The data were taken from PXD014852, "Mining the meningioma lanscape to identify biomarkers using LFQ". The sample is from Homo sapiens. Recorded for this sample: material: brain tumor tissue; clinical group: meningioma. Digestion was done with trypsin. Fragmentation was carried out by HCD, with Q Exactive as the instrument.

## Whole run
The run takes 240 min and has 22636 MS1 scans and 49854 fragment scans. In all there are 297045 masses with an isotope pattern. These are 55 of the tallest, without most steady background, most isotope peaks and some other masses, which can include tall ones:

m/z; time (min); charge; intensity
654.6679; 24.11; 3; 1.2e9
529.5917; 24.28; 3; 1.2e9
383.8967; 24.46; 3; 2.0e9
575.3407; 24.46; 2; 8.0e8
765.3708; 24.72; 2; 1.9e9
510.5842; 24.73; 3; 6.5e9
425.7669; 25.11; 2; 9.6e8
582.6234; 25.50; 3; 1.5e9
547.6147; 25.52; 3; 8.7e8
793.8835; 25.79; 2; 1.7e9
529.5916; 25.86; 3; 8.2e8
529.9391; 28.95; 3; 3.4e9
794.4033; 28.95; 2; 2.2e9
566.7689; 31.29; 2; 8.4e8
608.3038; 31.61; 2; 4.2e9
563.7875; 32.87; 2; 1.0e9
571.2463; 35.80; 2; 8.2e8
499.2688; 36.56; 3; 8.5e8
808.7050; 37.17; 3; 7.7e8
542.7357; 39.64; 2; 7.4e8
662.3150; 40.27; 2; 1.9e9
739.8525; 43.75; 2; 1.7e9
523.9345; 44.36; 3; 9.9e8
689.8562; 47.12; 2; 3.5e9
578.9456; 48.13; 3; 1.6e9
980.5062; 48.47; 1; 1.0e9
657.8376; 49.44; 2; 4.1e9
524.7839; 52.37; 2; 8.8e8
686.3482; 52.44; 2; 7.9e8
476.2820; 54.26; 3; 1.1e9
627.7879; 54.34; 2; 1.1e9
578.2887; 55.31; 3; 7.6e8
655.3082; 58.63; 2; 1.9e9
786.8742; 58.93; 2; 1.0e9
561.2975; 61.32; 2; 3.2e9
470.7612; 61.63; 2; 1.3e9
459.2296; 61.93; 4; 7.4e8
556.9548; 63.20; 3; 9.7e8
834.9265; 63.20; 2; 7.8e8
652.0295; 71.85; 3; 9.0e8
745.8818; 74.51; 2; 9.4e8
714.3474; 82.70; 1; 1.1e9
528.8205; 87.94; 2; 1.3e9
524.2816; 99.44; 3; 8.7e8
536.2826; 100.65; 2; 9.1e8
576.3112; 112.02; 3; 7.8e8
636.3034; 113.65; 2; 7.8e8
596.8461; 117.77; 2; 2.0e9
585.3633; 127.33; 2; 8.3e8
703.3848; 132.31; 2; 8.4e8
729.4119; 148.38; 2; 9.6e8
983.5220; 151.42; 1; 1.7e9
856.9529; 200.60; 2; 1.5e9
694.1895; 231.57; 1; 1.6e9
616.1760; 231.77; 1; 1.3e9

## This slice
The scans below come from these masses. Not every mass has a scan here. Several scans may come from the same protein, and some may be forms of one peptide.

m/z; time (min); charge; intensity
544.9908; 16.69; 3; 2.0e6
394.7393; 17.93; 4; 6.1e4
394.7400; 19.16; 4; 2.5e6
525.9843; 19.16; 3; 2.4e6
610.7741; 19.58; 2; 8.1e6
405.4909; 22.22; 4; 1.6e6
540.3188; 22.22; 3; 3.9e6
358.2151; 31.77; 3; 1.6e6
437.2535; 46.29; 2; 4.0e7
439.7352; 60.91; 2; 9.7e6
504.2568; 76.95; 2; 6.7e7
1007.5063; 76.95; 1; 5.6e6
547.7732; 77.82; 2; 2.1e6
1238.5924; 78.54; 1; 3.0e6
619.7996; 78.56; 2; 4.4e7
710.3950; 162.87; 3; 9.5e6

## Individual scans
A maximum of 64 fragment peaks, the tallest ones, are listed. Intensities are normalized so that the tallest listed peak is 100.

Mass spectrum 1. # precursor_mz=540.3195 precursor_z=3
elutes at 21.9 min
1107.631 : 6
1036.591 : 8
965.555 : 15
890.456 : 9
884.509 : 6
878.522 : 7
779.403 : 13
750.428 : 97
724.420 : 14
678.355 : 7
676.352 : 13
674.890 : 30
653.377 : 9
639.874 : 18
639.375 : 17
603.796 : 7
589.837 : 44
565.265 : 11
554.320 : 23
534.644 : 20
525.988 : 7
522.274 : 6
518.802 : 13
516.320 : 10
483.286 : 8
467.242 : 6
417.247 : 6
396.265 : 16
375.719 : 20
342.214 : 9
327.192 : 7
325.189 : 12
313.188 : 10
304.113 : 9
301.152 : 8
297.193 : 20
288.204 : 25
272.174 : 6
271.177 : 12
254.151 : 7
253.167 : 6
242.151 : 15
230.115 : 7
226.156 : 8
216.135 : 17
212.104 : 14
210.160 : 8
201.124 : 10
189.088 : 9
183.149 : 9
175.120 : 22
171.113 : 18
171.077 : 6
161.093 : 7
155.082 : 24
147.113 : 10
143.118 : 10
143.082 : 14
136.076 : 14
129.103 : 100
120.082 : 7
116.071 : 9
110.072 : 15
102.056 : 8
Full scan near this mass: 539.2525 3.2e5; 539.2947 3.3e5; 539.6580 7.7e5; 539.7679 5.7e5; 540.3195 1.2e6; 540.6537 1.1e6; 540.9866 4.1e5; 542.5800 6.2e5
Assignment: [Carbamyl]-KVAVAAASKPHVEIR
Match confidence: 0.90
Other candidates: none found
From: Cellular retinoic acid-binding protein 1 (CRABP1, P29762)
Peak identities:
1107.631 : 6 y10
1036.591 : 8 y9
965.555 : 15 y8
890.456 : 9 ?
884.509 : 6 ?
878.522 : 7 y7
779.403 : 13 ?
750.428 : 97 y6
724.420 : 14 y14^2
678.355 : 7 ?
676.352 : 13 ?
674.890 : 30 y13^2
653.377 : 9 y5
639.874 : 18 y12^2 iso1
639.375 : 17 y12^2
603.796 : 7 ?
589.837 : 44 y11^2
565.265 : 11 ?
554.320 : 23 y10^2
534.644 : 20 prec-NH3^3
525.988 : 7 ?
522.274 : 6 ?
518.802 : 13 y9^2
516.320 : 10 y4
483.286 : 8 y8^2
467.242 : 6 ?
417.247 : 6 y3
396.265 : 16 ?
375.719 : 20 y6^2
342.214 : 9 b3
327.192 : 7 y5^2
325.189 : 12 b3-NH3
313.188 : 10 int. SKP
304.113 : 9 ?
301.152 : 8 int. AAAS
297.193 : 20 ?
288.204 : 25 y2
272.174 : 6 ?
271.177 : 12 b2
254.151 : 7 b2-NH3
253.167 : 6 b2-H2O
242.151 : 15 int. AVA
230.115 : 7 int. AAS
226.156 : 8 int. KP
216.135 : 17 int. SK
212.104 : 14 int. AAS-H2O
210.160 : 8 ?
201.124 : 10 ?
189.088 : 9 ?
183.149 : 9 ?
175.120 : 22 y1
171.113 : 18 int. VA
171.077 : 6 ?
161.093 : 7 ?
155.082 : 24 ?
147.113 : 10 ?
143.118 : 10 int. VA-CO
143.082 : 14 int. AA
136.076 : 14 ?
129.103 : 100 ?
120.082 : 7 ?
116.071 : 9 ?
110.072 : 15 imm. H
102.056 : 8 imm. E

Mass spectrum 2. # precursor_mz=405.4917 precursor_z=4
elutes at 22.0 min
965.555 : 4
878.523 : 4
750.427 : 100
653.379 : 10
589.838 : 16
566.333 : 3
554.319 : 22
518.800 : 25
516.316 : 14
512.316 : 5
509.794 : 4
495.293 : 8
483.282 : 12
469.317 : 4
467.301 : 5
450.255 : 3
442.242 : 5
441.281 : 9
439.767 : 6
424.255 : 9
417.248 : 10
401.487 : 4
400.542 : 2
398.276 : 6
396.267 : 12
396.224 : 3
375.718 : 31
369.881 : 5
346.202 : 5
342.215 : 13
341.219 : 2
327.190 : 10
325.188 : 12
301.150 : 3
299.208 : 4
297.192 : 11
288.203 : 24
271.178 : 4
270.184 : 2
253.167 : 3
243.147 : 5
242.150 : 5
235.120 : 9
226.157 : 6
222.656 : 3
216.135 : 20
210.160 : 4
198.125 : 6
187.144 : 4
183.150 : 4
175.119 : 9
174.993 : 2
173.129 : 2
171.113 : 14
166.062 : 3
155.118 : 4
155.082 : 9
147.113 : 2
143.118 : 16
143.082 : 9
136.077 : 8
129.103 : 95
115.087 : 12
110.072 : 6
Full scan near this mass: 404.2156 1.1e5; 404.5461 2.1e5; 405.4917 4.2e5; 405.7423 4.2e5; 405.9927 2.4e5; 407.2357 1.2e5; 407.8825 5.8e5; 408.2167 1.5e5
Same neutral mass as scan 1, in a different charge state and at about the same time. Shared peaks include scan 1's y6, y6^2, y7, y8, y8^2, y9^2, y10^2 and y11^2.
Assignment: [Carbamyl]-KVAVAAASKPHVEIR
Match confidence: 0.75
Other candidates: none found
From: Cellular retinoic acid-binding protein 1 (CRABP1, P29762), if the peptide is right
Peak identities:
965.555 : 4 y8
878.523 : 4 y7
750.427 : 100 y6
653.379 : 10 y5
589.838 : 16 y11^2
566.333 : 3 b6-NH3
554.319 : 22 y10^2
518.800 : 25 y9^2
516.316 : 14 y4
512.316 : 5 b5
509.794 : 4 y9-H2O^2
495.293 : 8 b5-NH3
483.282 : 12 y8^2
469.317 : 4 ?
467.301 : 5 ?
450.255 : 3 ?
442.242 : 5 ?
441.281 : 9 b4
439.767 : 6 y7^2
424.255 : 9 b4-NH3
417.248 : 10 y3
401.487 : 4 ?
400.542 : 2 ?
398.276 : 6 ?
396.267 : 12 ?
396.224 : 3 ?
375.718 : 31 y6^2
369.881 : 5 y10^3
346.202 : 5 y9^3
342.215 : 13 b3
341.219 : 2 int. VAVA
327.190 : 10 y5^2
325.188 : 12 b3-NH3
301.150 : 3 int. AAAS
299.208 : 4 ?
297.192 : 11 ?
288.203 : 24 y2
271.178 : 4 b2
270.184 : 2 int. VAV
253.167 : 3 b2-H2O
243.147 : 5 ?
242.150 : 5 int. AVA
235.120 : 9 int. PH
226.157 : 6 int. KP
222.656 : 3 ?
216.135 : 20 int. SK
210.160 : 4 ?
198.125 : 6 int. SK-H2O
187.144 : 4 ?
183.150 : 4 ?
175.119 : 9 y1
174.993 : 2 ?
173.129 : 2 ?
171.113 : 14 int. VA
166.062 : 3 ?
155.118 : 4 ?
155.082 : 9 ?
147.113 : 2 ?
143.118 : 16 int. VA-CO
143.082 : 9 int. AA
136.077 : 8 ?
129.103 : 95 ?
115.087 : 12 int. AA-CO
110.072 : 6 imm. H

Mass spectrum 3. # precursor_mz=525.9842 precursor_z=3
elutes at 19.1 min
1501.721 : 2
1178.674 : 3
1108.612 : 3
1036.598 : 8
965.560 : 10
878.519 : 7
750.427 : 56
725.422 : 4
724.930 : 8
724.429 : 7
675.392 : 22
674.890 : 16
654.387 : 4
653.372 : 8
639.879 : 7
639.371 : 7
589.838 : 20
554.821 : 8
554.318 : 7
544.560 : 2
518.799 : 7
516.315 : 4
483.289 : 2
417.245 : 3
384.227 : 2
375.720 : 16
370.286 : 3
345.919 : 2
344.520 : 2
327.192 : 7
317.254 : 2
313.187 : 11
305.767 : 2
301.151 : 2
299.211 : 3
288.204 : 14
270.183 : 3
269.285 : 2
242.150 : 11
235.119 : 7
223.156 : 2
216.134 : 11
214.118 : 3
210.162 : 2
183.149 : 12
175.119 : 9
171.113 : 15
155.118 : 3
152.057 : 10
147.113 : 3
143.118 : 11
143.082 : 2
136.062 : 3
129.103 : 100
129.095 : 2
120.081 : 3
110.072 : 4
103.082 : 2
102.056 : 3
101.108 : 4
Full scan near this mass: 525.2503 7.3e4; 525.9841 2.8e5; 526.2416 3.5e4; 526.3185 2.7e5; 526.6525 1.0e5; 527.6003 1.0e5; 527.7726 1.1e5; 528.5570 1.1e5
Against scan 1, this peptide measures about 43.01 Da lighter. Recurring here: scan 1's y8^2, y9, y9^2, y10^2, y11^2, y12^2, y13^2 and y14^2. Shifted by that mass: scan 1's b3 to 299.211.
Assignment: KVAVAAASKPHVEIR
Match confidence: 0.99
Other candidates: none found
From: Cellular retinoic acid-binding protein 1 (CRABP1, P29762)
Peak identities:
1501.721 : 2 ?
1178.674 : 3 y11
1108.612 : 3 ?
1036.598 : 8 y9
965.560 : 10 y8
878.519 : 7 y7
750.427 : 56 y6
725.422 : 4 ?
724.930 : 8 y14^2 iso1
724.429 : 7 y14^2
675.392 : 22 y13^2 iso1
674.890 : 16 y13^2
654.387 : 4 ?
653.372 : 8 y5
639.879 : 7 y12^2 iso1
639.371 : 7 y12^2
589.838 : 20 y11^2
554.821 : 8 y10^2 iso1
554.318 : 7 y10^2
544.560 : 2 ?
518.799 : 7 y9^2
516.315 : 4 y4
483.289 : 2 y8^2
417.245 : 3 y3
384.227 : 2 int. ASKP
375.720 : 16 y6^2
370.286 : 3 ?
345.919 : 2 ?
344.520 : 2 ?
327.192 : 7 y5^2
317.254 : 2 ?
313.187 : 11 int. SKP
305.767 : 2 ?
301.151 : 2 int. AAAS
299.211 : 3 b3
288.204 : 14 y2
270.183 : 3 int. VAV
269.285 : 2 ?
242.150 : 11 int. AVA
235.119 : 7 int. PH
223.156 : 2 ?
216.134 : 11 int. SK
214.118 : 3 int. AAA
210.162 : 2 b2-H2O
183.149 : 12 ?
175.119 : 9 y1
171.113 : 15 int. VA
155.118 : 3 ?
152.057 : 10 ?
147.113 : 3 ?
143.118 : 11 int. VA-CO
143.082 : 2 int. AA
136.062 : 3 ?
129.103 : 100 ?
129.095 : 2 ?
120.081 : 3 ?
110.072 : 4 imm. H
103.082 : 2 ?
102.056 : 3 imm. E
101.108 : 4 a1

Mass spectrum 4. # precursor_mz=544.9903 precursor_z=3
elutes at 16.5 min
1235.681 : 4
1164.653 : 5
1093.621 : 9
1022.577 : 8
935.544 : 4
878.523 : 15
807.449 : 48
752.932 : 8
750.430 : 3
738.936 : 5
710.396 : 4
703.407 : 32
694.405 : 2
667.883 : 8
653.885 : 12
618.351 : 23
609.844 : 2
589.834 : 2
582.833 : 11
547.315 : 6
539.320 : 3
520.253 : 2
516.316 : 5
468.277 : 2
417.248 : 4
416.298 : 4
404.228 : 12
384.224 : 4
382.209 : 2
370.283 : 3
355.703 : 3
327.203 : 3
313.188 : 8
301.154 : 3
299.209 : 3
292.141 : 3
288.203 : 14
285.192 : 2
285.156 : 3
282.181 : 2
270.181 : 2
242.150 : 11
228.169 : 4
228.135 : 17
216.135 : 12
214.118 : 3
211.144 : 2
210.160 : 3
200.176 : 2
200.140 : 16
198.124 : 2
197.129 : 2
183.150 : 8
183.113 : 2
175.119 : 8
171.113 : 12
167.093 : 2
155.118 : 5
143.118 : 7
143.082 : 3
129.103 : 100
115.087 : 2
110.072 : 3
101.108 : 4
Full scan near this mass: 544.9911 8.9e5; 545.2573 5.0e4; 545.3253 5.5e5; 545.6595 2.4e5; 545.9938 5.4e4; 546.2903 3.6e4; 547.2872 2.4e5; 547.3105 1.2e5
Against scan 3, this peptide measures about 57.02 Da heavier. The peaks in common include that scan's b3, y1, y2, y3 and y4. Moved by the same mass, divided by the ion's charge: that scan's y5 to 710.396, y5^2 to 355.703, y6 to 807.449, y6^2 to 404.228, y7 to 935.544.
Assignment: KVAVAAASKPH[Carbamidomethyl]VEIR
Match confidence: 0.90
Other candidates: none found
From: Cellular retinoic acid-binding protein 1 (CRABP1, P29762)
Peak identities:
1235.681 : 4 y11
1164.653 : 5 y10
1093.621 : 9 y9
1022.577 : 8 y8
935.544 : 4 y7
878.523 : 15 ?
807.449 : 48 y6
752.932 : 8 y14^2
750.430 : 3 ?
738.936 : 5 ?
710.396 : 4 y5
703.407 : 32 y13^2
694.405 : 2 y13-H2O^2
667.883 : 8 y12^2
653.885 : 12 ?
618.351 : 23 y11^2
609.844 : 2 y11-NH3^2
589.834 : 2 ?
582.833 : 11 y10^2
547.315 : 6 y9^2
539.320 : 3 prec-NH3^3
520.253 : 2 int. PH[Carbamidomethyl]VE
516.316 : 5 y4
468.277 : 2 y7^2
417.248 : 4 y3
416.298 : 4 ?
404.228 : 12 y6^2
384.224 : 4 int. ASKP
382.209 : 2 ?
370.283 : 3 ?
355.703 : 3 y5^2
327.203 : 3 ?
313.188 : 8 int. SKP
301.154 : 3 int. AAAS
299.209 : 3 b3
292.141 : 3 int. PH[Carbamidomethyl]
288.203 : 14 y2
285.192 : 2 ?
285.156 : 3 ?
282.181 : 2 b3-NH3
270.181 : 2 int. VAV
242.150 : 11 int. AVA
228.169 : 4 b2
228.135 : 17 ?
216.135 : 12 int. SK
214.118 : 3 int. AAA
211.144 : 2 b2-NH3
210.160 : 3 b2-H2O
200.176 : 2 a2
200.140 : 16 ?
198.124 : 2 int. SK-H2O
197.129 : 2 ?
183.150 : 8 ?
183.113 : 2 ?
175.119 : 8 y1
171.113 : 12 int. VA
167.093 : 2 ?
155.118 : 5 ?
143.118 : 7 int. VA-CO
143.082 : 3 int. AA
129.103 : 100 ?
115.087 : 2 int. AA-CO
110.072 : 3 imm. H
101.108 : 4 a1

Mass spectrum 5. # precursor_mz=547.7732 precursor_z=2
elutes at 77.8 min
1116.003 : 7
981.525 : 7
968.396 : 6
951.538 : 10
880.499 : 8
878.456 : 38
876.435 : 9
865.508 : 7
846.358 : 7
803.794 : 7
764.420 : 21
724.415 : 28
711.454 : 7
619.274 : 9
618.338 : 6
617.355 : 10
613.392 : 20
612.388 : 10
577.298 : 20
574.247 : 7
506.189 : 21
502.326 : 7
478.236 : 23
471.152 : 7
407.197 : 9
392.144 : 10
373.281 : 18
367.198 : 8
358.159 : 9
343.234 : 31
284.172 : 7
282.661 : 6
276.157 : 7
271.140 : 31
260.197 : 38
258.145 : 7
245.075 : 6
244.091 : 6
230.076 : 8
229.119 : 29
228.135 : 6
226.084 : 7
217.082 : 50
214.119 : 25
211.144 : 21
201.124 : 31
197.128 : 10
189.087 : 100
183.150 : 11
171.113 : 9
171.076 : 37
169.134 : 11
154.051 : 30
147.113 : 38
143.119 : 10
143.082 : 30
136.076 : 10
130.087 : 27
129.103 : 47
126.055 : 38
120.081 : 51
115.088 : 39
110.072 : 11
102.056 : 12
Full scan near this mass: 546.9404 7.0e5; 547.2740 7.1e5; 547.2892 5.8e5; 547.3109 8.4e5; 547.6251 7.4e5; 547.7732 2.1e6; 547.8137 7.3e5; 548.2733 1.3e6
Assignment: SENFDELLK
Match confidence: 0.99
Other candidates: none found
From: Cellular retinoic acid-binding protein 1 (CRABP1, P29762)
Peak identities:
1116.003 : 7 ?
981.525 : 7 ?
968.396 : 6 ?
951.538 : 10 ?
880.499 : 8 ?
878.456 : 38 y7
876.435 : 9 ?
865.508 : 7 ?
846.358 : 7 ?
803.794 : 7 ?
764.420 : 21 y6
724.415 : 28 ?
711.454 : 7 ?
619.274 : 9 ?
618.338 : 6 ?
617.355 : 10 y5
613.392 : 20 ?
612.388 : 10 ?
577.298 : 20 ?
574.247 : 7 ?
506.189 : 21 int. ENFD
502.326 : 7 y4
478.236 : 23 ?
471.152 : 7 ?
407.197 : 9 ?
392.144 : 10 int. FDE
373.281 : 18 y3
367.198 : 8 ?
358.159 : 9 int. DEL
343.234 : 31 ?
284.172 : 7 ?
282.661 : 6 ?
276.157 : 7 ?
271.140 : 31 ?
260.197 : 38 y2
258.145 : 7 ?
245.075 : 6 ?
244.091 : 6 ?
230.076 : 8 ?
229.119 : 29 ?
228.135 : 6 ?
226.084 : 7 ?
217.082 : 50 b2
214.119 : 25 ?
211.144 : 21 ?
201.124 : 31 ?
197.128 : 10 ?
189.087 : 100 a2
183.150 : 11 ?
171.113 : 9 ?
171.076 : 37 ?
169.134 : 11 ?
154.051 : 30 ?
147.113 : 38 y1
143.119 : 10 ?
143.082 : 30 ?
136.076 : 10 ?
130.087 : 27 y1-NH3
129.103 : 47 y1-H2O
126.055 : 38 ?
120.081 : 51 imm. F
115.088 : 39 ?
110.072 : 11 ?
102.056 : 12 imm. E

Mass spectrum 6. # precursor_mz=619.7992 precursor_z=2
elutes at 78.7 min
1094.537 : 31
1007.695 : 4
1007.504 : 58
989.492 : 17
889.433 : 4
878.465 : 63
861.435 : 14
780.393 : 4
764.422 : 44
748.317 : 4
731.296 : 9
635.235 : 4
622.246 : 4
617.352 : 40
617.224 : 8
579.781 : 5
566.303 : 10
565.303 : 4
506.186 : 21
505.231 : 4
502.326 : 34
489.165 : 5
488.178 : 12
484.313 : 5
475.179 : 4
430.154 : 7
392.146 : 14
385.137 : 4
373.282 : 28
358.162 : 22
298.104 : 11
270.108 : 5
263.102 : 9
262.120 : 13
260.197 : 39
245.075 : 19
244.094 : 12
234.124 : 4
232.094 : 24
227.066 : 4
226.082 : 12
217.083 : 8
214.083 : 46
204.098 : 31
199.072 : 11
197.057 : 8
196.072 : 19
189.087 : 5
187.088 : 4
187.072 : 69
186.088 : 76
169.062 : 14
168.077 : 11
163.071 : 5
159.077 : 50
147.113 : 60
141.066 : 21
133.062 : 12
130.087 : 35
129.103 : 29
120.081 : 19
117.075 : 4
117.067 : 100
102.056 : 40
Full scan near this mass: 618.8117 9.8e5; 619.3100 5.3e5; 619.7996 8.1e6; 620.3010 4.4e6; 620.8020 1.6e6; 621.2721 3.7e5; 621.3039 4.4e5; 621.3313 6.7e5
Against scan 5, this peptide measures about 144.05 Da heavier. Shared peaks include that scan's y1, y2, y3, y4, y5, y6 and y7.
Assignment: [Carbamidomethyl]-SSENFDELLK
Match confidence: 0.85
Other candidates: none found
From: Cellular retinoic acid-binding protein 1 (CRABP1, P29762)
Peak identities:
1094.537 : 31 y9
1007.695 : 4 ?
1007.504 : 58 y8
989.492 : 17 y8-H2O
889.433 : 4 ?
878.465 : 63 y7
861.435 : 14 y7-NH3
780.393 : 4 ?
764.422 : 44 y6
748.317 : 4 ?
731.296 : 9 ?
635.235 : 4 ?
622.246 : 4 b5
617.352 : 40 y5
617.224 : 8 ?
579.781 : 5 ?
566.303 : 10 ?
565.303 : 4 ?
506.186 : 21 int. ENFD
505.231 : 4 int. FDEL
502.326 : 34 y4
489.165 : 5 ?
488.178 : 12 ?
484.313 : 5 y4-H2O
475.179 : 4 b4
430.154 : 7 ?
392.146 : 14 int. FDE
385.137 : 4 ?
373.282 : 28 y3
358.162 : 22 int. DEL
298.104 : 11 ?
270.108 : 5 ?
263.102 : 9 int. FD
262.120 : 13 int. NF
260.197 : 39 y2
245.075 : 19 int. DE
244.094 : 12 int. EN
234.124 : 4 int. NF-CO
232.094 : 24 b2
227.066 : 4 int. DE-H2O
226.082 : 12 int. EN-H2O
217.083 : 8 int. SE
214.083 : 46 b2-H2O
204.098 : 31 a2
199.072 : 11 int. SE-H2O
197.057 : 8 ?
196.072 : 19 ?
189.087 : 5 int. SE-CO
187.088 : 4 ?
187.072 : 69 ?
186.088 : 76 ?
169.062 : 14 ?
168.077 : 11 ?
163.071 : 5 ?
159.077 : 50 ?
147.113 : 60 y1
141.066 : 21 ?
133.062 : 12 ?
130.087 : 35 y1-NH3
129.103 : 29 y1-H2O
120.081 : 19 imm. F
117.075 : 4 ?
117.067 : 100 a1
102.056 : 40 imm. E

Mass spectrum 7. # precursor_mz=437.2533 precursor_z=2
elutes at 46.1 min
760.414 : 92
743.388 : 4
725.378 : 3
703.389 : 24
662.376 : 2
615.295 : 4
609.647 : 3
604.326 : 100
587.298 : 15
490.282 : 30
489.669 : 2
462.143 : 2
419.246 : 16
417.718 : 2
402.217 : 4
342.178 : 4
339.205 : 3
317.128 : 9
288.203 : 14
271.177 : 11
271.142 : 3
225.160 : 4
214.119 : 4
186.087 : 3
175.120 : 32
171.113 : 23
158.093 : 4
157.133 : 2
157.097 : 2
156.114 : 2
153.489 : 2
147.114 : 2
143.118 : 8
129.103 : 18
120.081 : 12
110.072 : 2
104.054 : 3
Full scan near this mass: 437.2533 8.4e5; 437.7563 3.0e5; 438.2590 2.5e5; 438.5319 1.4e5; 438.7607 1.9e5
Assignment: LGVNAMLR
Match confidence: 0.99
Other candidates: none found
From: Cellular retinoic acid-binding protein 1 (CRABP1, P29762)
Peak identities:
760.414 : 92 y7
743.388 : 4 y7-NH3
725.378 : 3 ?
703.389 : 24 y6
662.376 : 2 ?
615.295 : 4 ?
609.647 : 3 ?
604.326 : 100 y5
587.298 : 15 y5-NH3
490.282 : 30 y4
489.669 : 2 ?
462.143 : 2 ?
419.246 : 16 y3
417.718 : 2 ?
402.217 : 4 y3-NH3
342.178 : 4 int. GVNA
339.205 : 3 ?
317.128 : 9 int. NAM
288.203 : 14 y2
271.177 : 11 y2-NH3
271.142 : 3 int. GVN
225.160 : 4 ?
214.119 : 4 int. VN
186.087 : 3 int. NA
175.120 : 32 y1
171.113 : 23 b2
158.093 : 4 y1-NH3
157.133 : 2 ?
157.097 : 2 int. GV
156.114 : 2 ?
153.489 : 2 ?
147.114 : 2 ?
143.118 : 8 a2
129.103 : 18 int. GV-CO
120.081 : 12 ?
110.072 : 2 ?
104.054 : 3 imm. M

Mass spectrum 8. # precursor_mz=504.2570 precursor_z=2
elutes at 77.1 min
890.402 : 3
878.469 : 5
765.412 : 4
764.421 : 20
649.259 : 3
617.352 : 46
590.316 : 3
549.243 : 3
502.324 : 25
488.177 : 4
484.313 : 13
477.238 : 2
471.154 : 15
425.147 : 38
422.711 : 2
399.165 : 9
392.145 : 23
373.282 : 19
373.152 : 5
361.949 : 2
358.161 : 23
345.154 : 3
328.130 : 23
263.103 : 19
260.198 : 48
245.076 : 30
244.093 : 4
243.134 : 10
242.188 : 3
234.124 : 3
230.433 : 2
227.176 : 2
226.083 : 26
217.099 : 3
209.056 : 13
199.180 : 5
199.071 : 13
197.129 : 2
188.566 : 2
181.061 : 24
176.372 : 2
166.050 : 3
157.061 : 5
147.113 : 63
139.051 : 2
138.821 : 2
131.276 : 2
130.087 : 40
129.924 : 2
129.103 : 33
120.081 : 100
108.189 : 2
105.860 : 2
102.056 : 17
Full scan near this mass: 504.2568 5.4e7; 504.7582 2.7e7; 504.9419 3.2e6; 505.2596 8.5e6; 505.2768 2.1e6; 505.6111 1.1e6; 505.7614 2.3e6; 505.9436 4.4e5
Against scan 5, this peptide measures about 87.03 Da lighter. The peaks in common include scan 5's y1, y2, y3, y4, y5, y6 and y7.
Assignment: ENFDELLK
Match confidence: 0.99
Other candidates: none found
From: Cellular retinoic acid-binding protein 1 (CRABP1, P29762)
Peak identities:
890.402 : 3 ?
878.469 : 5 y7
765.412 : 4 ?
764.421 : 20 y6
649.259 : 3 ?
617.352 : 46 y5
590.316 : 3 ?
549.243 : 3 ?
502.324 : 25 y4
488.177 : 4 b4-H2O
484.313 : 13 y4-H2O
477.238 : 2 ?
471.154 : 15 ?
425.147 : 38 ?
422.711 : 2 ?
399.165 : 9 ?
392.145 : 23 int. FDE
373.282 : 19 y3
373.152 : 5 b3-H2O
361.949 : 2 ?
358.161 : 23 int. DEL
345.154 : 3 ?
328.130 : 23 ?
263.103 : 19 int. FD
260.198 : 48 y2
245.076 : 30 int. DE
244.093 : 4 b2
243.134 : 10 int. EL
242.188 : 3 y2-H2O
234.124 : 3 ?
230.433 : 2 ?
227.176 : 2 int. LL
226.083 : 26 b2-H2O
217.099 : 3 ?
209.056 : 13 ?
199.180 : 5 int. LL-CO
199.071 : 13 ?
197.129 : 2 ?
188.566 : 2 ?
181.061 : 24 ?
176.372 : 2 ?
166.050 : 3 ?
157.061 : 5 ?
147.113 : 63 y1
139.051 : 2 ?
138.821 : 2 ?
131.276 : 2 ?
130.087 : 40 y1-NH3
129.924 : 2 ?
129.103 : 33 y1-H2O
120.081 : 100 imm. F
108.189 : 2 ?
105.860 : 2 ?
102.056 : 17 a1

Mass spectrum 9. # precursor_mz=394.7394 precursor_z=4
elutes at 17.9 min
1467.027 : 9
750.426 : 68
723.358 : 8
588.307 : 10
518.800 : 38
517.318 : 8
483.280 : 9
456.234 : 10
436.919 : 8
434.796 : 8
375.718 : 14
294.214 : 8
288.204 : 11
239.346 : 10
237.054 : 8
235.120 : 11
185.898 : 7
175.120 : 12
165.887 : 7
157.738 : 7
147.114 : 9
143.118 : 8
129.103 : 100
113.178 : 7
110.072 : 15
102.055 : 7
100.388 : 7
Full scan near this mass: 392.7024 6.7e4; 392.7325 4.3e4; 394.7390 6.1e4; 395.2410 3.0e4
The same neutral mass as scan 3, at another charge. Shared peaks include that scan's y1, y2, y6, y6^2, y8^2 and y9^2.
Assignment: KVAVAAASKPHVEIR
Match confidence: 0.90
Other candidates: none found
From: Cellular retinoic acid-binding protein 1 (CRABP1, P29762)
Peak identities:
1467.027 : 9 ?
750.426 : 68 y6
723.358 : 8 ?
588.307 : 10 ?
518.800 : 38 y9^2
517.318 : 8 ?
483.280 : 9 y8^2
456.234 : 10 ?
436.919 : 8 ?
434.796 : 8 ?
375.718 : 14 y6^2
294.214 : 8 ?
288.204 : 11 y2
239.346 : 10 ?
237.054 : 8 ?
235.120 : 11 ?
185.898 : 7 ?
175.120 : 12 y1
165.887 : 7 ?
157.738 : 7 ?
147.114 : 9 ?
143.118 : 8 ?
129.103 : 100 ?
113.178 : 7 ?
110.072 : 15 imm. H
102.055 : 7 imm. E
100.388 : 7 ?

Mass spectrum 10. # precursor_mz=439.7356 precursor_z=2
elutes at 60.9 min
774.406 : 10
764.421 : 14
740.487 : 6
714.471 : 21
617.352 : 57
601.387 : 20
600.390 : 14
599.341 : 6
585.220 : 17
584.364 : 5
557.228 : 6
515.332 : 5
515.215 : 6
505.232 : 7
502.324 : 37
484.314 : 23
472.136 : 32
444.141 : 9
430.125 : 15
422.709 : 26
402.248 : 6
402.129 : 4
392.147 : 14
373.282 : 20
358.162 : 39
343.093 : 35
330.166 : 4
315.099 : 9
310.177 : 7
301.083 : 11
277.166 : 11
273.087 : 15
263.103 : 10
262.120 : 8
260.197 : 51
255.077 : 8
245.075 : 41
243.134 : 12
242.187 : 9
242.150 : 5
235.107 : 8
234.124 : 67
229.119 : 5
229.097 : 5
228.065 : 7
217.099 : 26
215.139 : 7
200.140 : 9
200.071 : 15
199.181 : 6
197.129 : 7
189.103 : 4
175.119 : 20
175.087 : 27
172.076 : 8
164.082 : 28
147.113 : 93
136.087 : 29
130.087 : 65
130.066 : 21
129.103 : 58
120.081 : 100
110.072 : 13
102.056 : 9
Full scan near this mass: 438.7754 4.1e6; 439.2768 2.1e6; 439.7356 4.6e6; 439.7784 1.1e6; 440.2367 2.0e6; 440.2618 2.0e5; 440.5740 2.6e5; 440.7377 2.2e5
Against scan 8, this peptide measures about 129.04 Da lighter. Recurring here: scan 8's y1, y2, y3, y4, y5 and y6.
Assignment: NFDELLK
Match confidence: 0.99
Other candidates: none found
From: Cellular retinoic acid-binding protein 1 (CRABP1, P29762)
Peak identities:
774.406 : 10 ?
764.421 : 14 y6
740.487 : 6 ?
714.471 : 21 ?
617.352 : 57 y5
601.387 : 20 ?
600.390 : 14 ?
599.341 : 6 y5-H2O
585.220 : 17 ?
584.364 : 5 ?
557.228 : 6 ?
515.332 : 5 ?
515.215 : 6 ?
505.232 : 7 int. FDEL
502.324 : 37 y4
484.314 : 23 y4-H2O
472.136 : 32 ?
444.141 : 9 ?
430.125 : 15 ?
422.709 : 26 ?
402.248 : 6 ?
402.129 : 4 ?
392.147 : 14 int. FDE
373.282 : 20 y3
358.162 : 39 int. DEL
343.093 : 35 ?
330.166 : 4 ?
315.099 : 9 ?
310.177 : 7 ?
301.083 : 11 ?
277.166 : 11 ?
273.087 : 15 ?
263.103 : 10 int. FD
262.120 : 8 b2
260.197 : 51 y2
255.077 : 8 ?
245.075 : 41 int. DE
243.134 : 12 int. EL
242.187 : 9 y2-H2O
242.150 : 5 ?
235.107 : 8 int. FD-CO
234.124 : 67 a2
229.119 : 5 ?
229.097 : 5 ?
228.065 : 7 ?
217.099 : 26 ?
215.139 : 7 int. EL-CO
200.140 : 9 ?
200.071 : 15 ?
199.181 : 6 ?
197.129 : 7 ?
189.103 : 4 ?
175.119 : 20 ?
175.087 : 27 ?
172.076 : 8 ?
164.082 : 28 ?
147.113 : 93 y1
136.087 : 29 ?
130.087 : 65 y1-NH3
130.066 : 21 ?
129.103 : 58 y1-H2O
120.081 : 100 imm. F
110.072 : 13 ?
102.056 : 9 imm. E

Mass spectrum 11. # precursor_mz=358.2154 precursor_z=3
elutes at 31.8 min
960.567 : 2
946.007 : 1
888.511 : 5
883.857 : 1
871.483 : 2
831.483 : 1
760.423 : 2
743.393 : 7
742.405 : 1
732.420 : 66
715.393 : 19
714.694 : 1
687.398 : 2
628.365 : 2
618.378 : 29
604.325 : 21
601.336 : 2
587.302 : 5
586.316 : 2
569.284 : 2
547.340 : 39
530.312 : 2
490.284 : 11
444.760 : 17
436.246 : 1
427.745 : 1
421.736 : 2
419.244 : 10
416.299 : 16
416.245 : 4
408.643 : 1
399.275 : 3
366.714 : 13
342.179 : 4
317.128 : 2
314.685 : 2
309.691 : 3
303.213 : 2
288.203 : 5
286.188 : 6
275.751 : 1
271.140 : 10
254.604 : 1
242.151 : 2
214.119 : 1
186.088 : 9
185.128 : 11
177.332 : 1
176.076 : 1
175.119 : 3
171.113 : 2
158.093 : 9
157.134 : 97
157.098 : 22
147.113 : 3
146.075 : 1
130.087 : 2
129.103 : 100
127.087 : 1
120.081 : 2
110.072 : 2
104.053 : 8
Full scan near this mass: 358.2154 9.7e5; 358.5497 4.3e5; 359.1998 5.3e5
Assignment: ALGVNAMLRK
Match confidence: 0.99
Other candidates: none found
From: Cellular retinoic acid-binding protein 1 (CRABP1, P29762)
Peak identities:
960.567 : 2 ?
946.007 : 1 ?
888.511 : 5 y8
883.857 : 1 ?
871.483 : 2 y8-NH3
831.483 : 1 y7
760.423 : 2 ?
743.393 : 7 ?
742.405 : 1 ?
732.420 : 66 y6
715.393 : 19 y6-NH3
714.694 : 1 ?
687.398 : 2 ?
628.365 : 2 ?
618.378 : 29 y5
604.325 : 21 ?
601.336 : 2 ?
587.302 : 5 ?
586.316 : 2 ?
569.284 : 2 ?
547.340 : 39 y4
530.312 : 2 y4-NH3
490.284 : 11 ?
444.760 : 17 y8^2
436.246 : 1 y8-NH3^2
427.745 : 1 ?
421.736 : 2 ?
419.244 : 10 ?
416.299 : 16 y3
416.245 : 4 y7^2
408.643 : 1 ?
399.275 : 3 y3-NH3
366.714 : 13 y6^2
342.179 : 4 int. GVNA
317.128 : 2 int. NAM
314.685 : 2 ?
309.691 : 3 y5^2
303.213 : 2 y2
288.203 : 5 ?
286.188 : 6 y2-NH3
275.751 : 1 ?
271.140 : 10 int. GVN
254.604 : 1 ?
242.151 : 2 b3
214.119 : 1 int. VN
186.088 : 9 int. NA
185.128 : 11 b2
177.332 : 1 ?
176.076 : 1 ?
175.119 : 3 ?
171.113 : 2 int. LG
158.093 : 9 int. NA-CO
157.134 : 97 a2
157.098 : 22 int. GV
147.113 : 3 y1
146.075 : 1 ?
130.087 : 2 y1-NH3
129.103 : 100 y1-H2O
127.087 : 1 ?
120.081 : 2 ?
110.072 : 2 ?
104.053 : 8 imm. M

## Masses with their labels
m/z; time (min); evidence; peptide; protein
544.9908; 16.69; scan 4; KVAVAAASKPH[Carbamidomethyl]VEIR; CRABP1
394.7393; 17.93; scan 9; KVAVAAASKPHVEIR; CRABP1
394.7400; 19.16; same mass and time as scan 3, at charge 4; KVAVAAASKPHVEIR; CRABP1
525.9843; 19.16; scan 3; KVAVAAASKPHVEIR; CRABP1
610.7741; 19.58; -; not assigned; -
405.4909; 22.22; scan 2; [Carbamyl]-KVAVAAASKPHVEIR (uncertain); CRABP1, if the peptide is right
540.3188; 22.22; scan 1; [Carbamyl]-KVAVAAASKPHVEIR; CRABP1
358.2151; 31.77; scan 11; ALGVNAMLRK; CRABP1
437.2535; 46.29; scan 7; LGVNAMLR; CRABP1
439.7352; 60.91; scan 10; NFDELLK; CRABP1
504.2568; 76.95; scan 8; ENFDELLK; CRABP1
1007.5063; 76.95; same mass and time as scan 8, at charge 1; ENFDELLK; CRABP1
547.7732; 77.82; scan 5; SENFDELLK; CRABP1
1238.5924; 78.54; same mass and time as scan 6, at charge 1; [Carbamidomethyl]-SSENFDELLK; CRABP1
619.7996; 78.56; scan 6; [Carbamidomethyl]-SSENFDELLK; CRABP1
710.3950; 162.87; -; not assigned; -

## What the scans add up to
- Scans 1, 3, 4, 5, 6, 7, 8, 9, 10 and 11: 7 peptides of Cellular retinoic acid-binding protein 1 (CRABP1, P29762). These scans cover residues 12-45 of its 137 residues. Scan 2 may belong here too.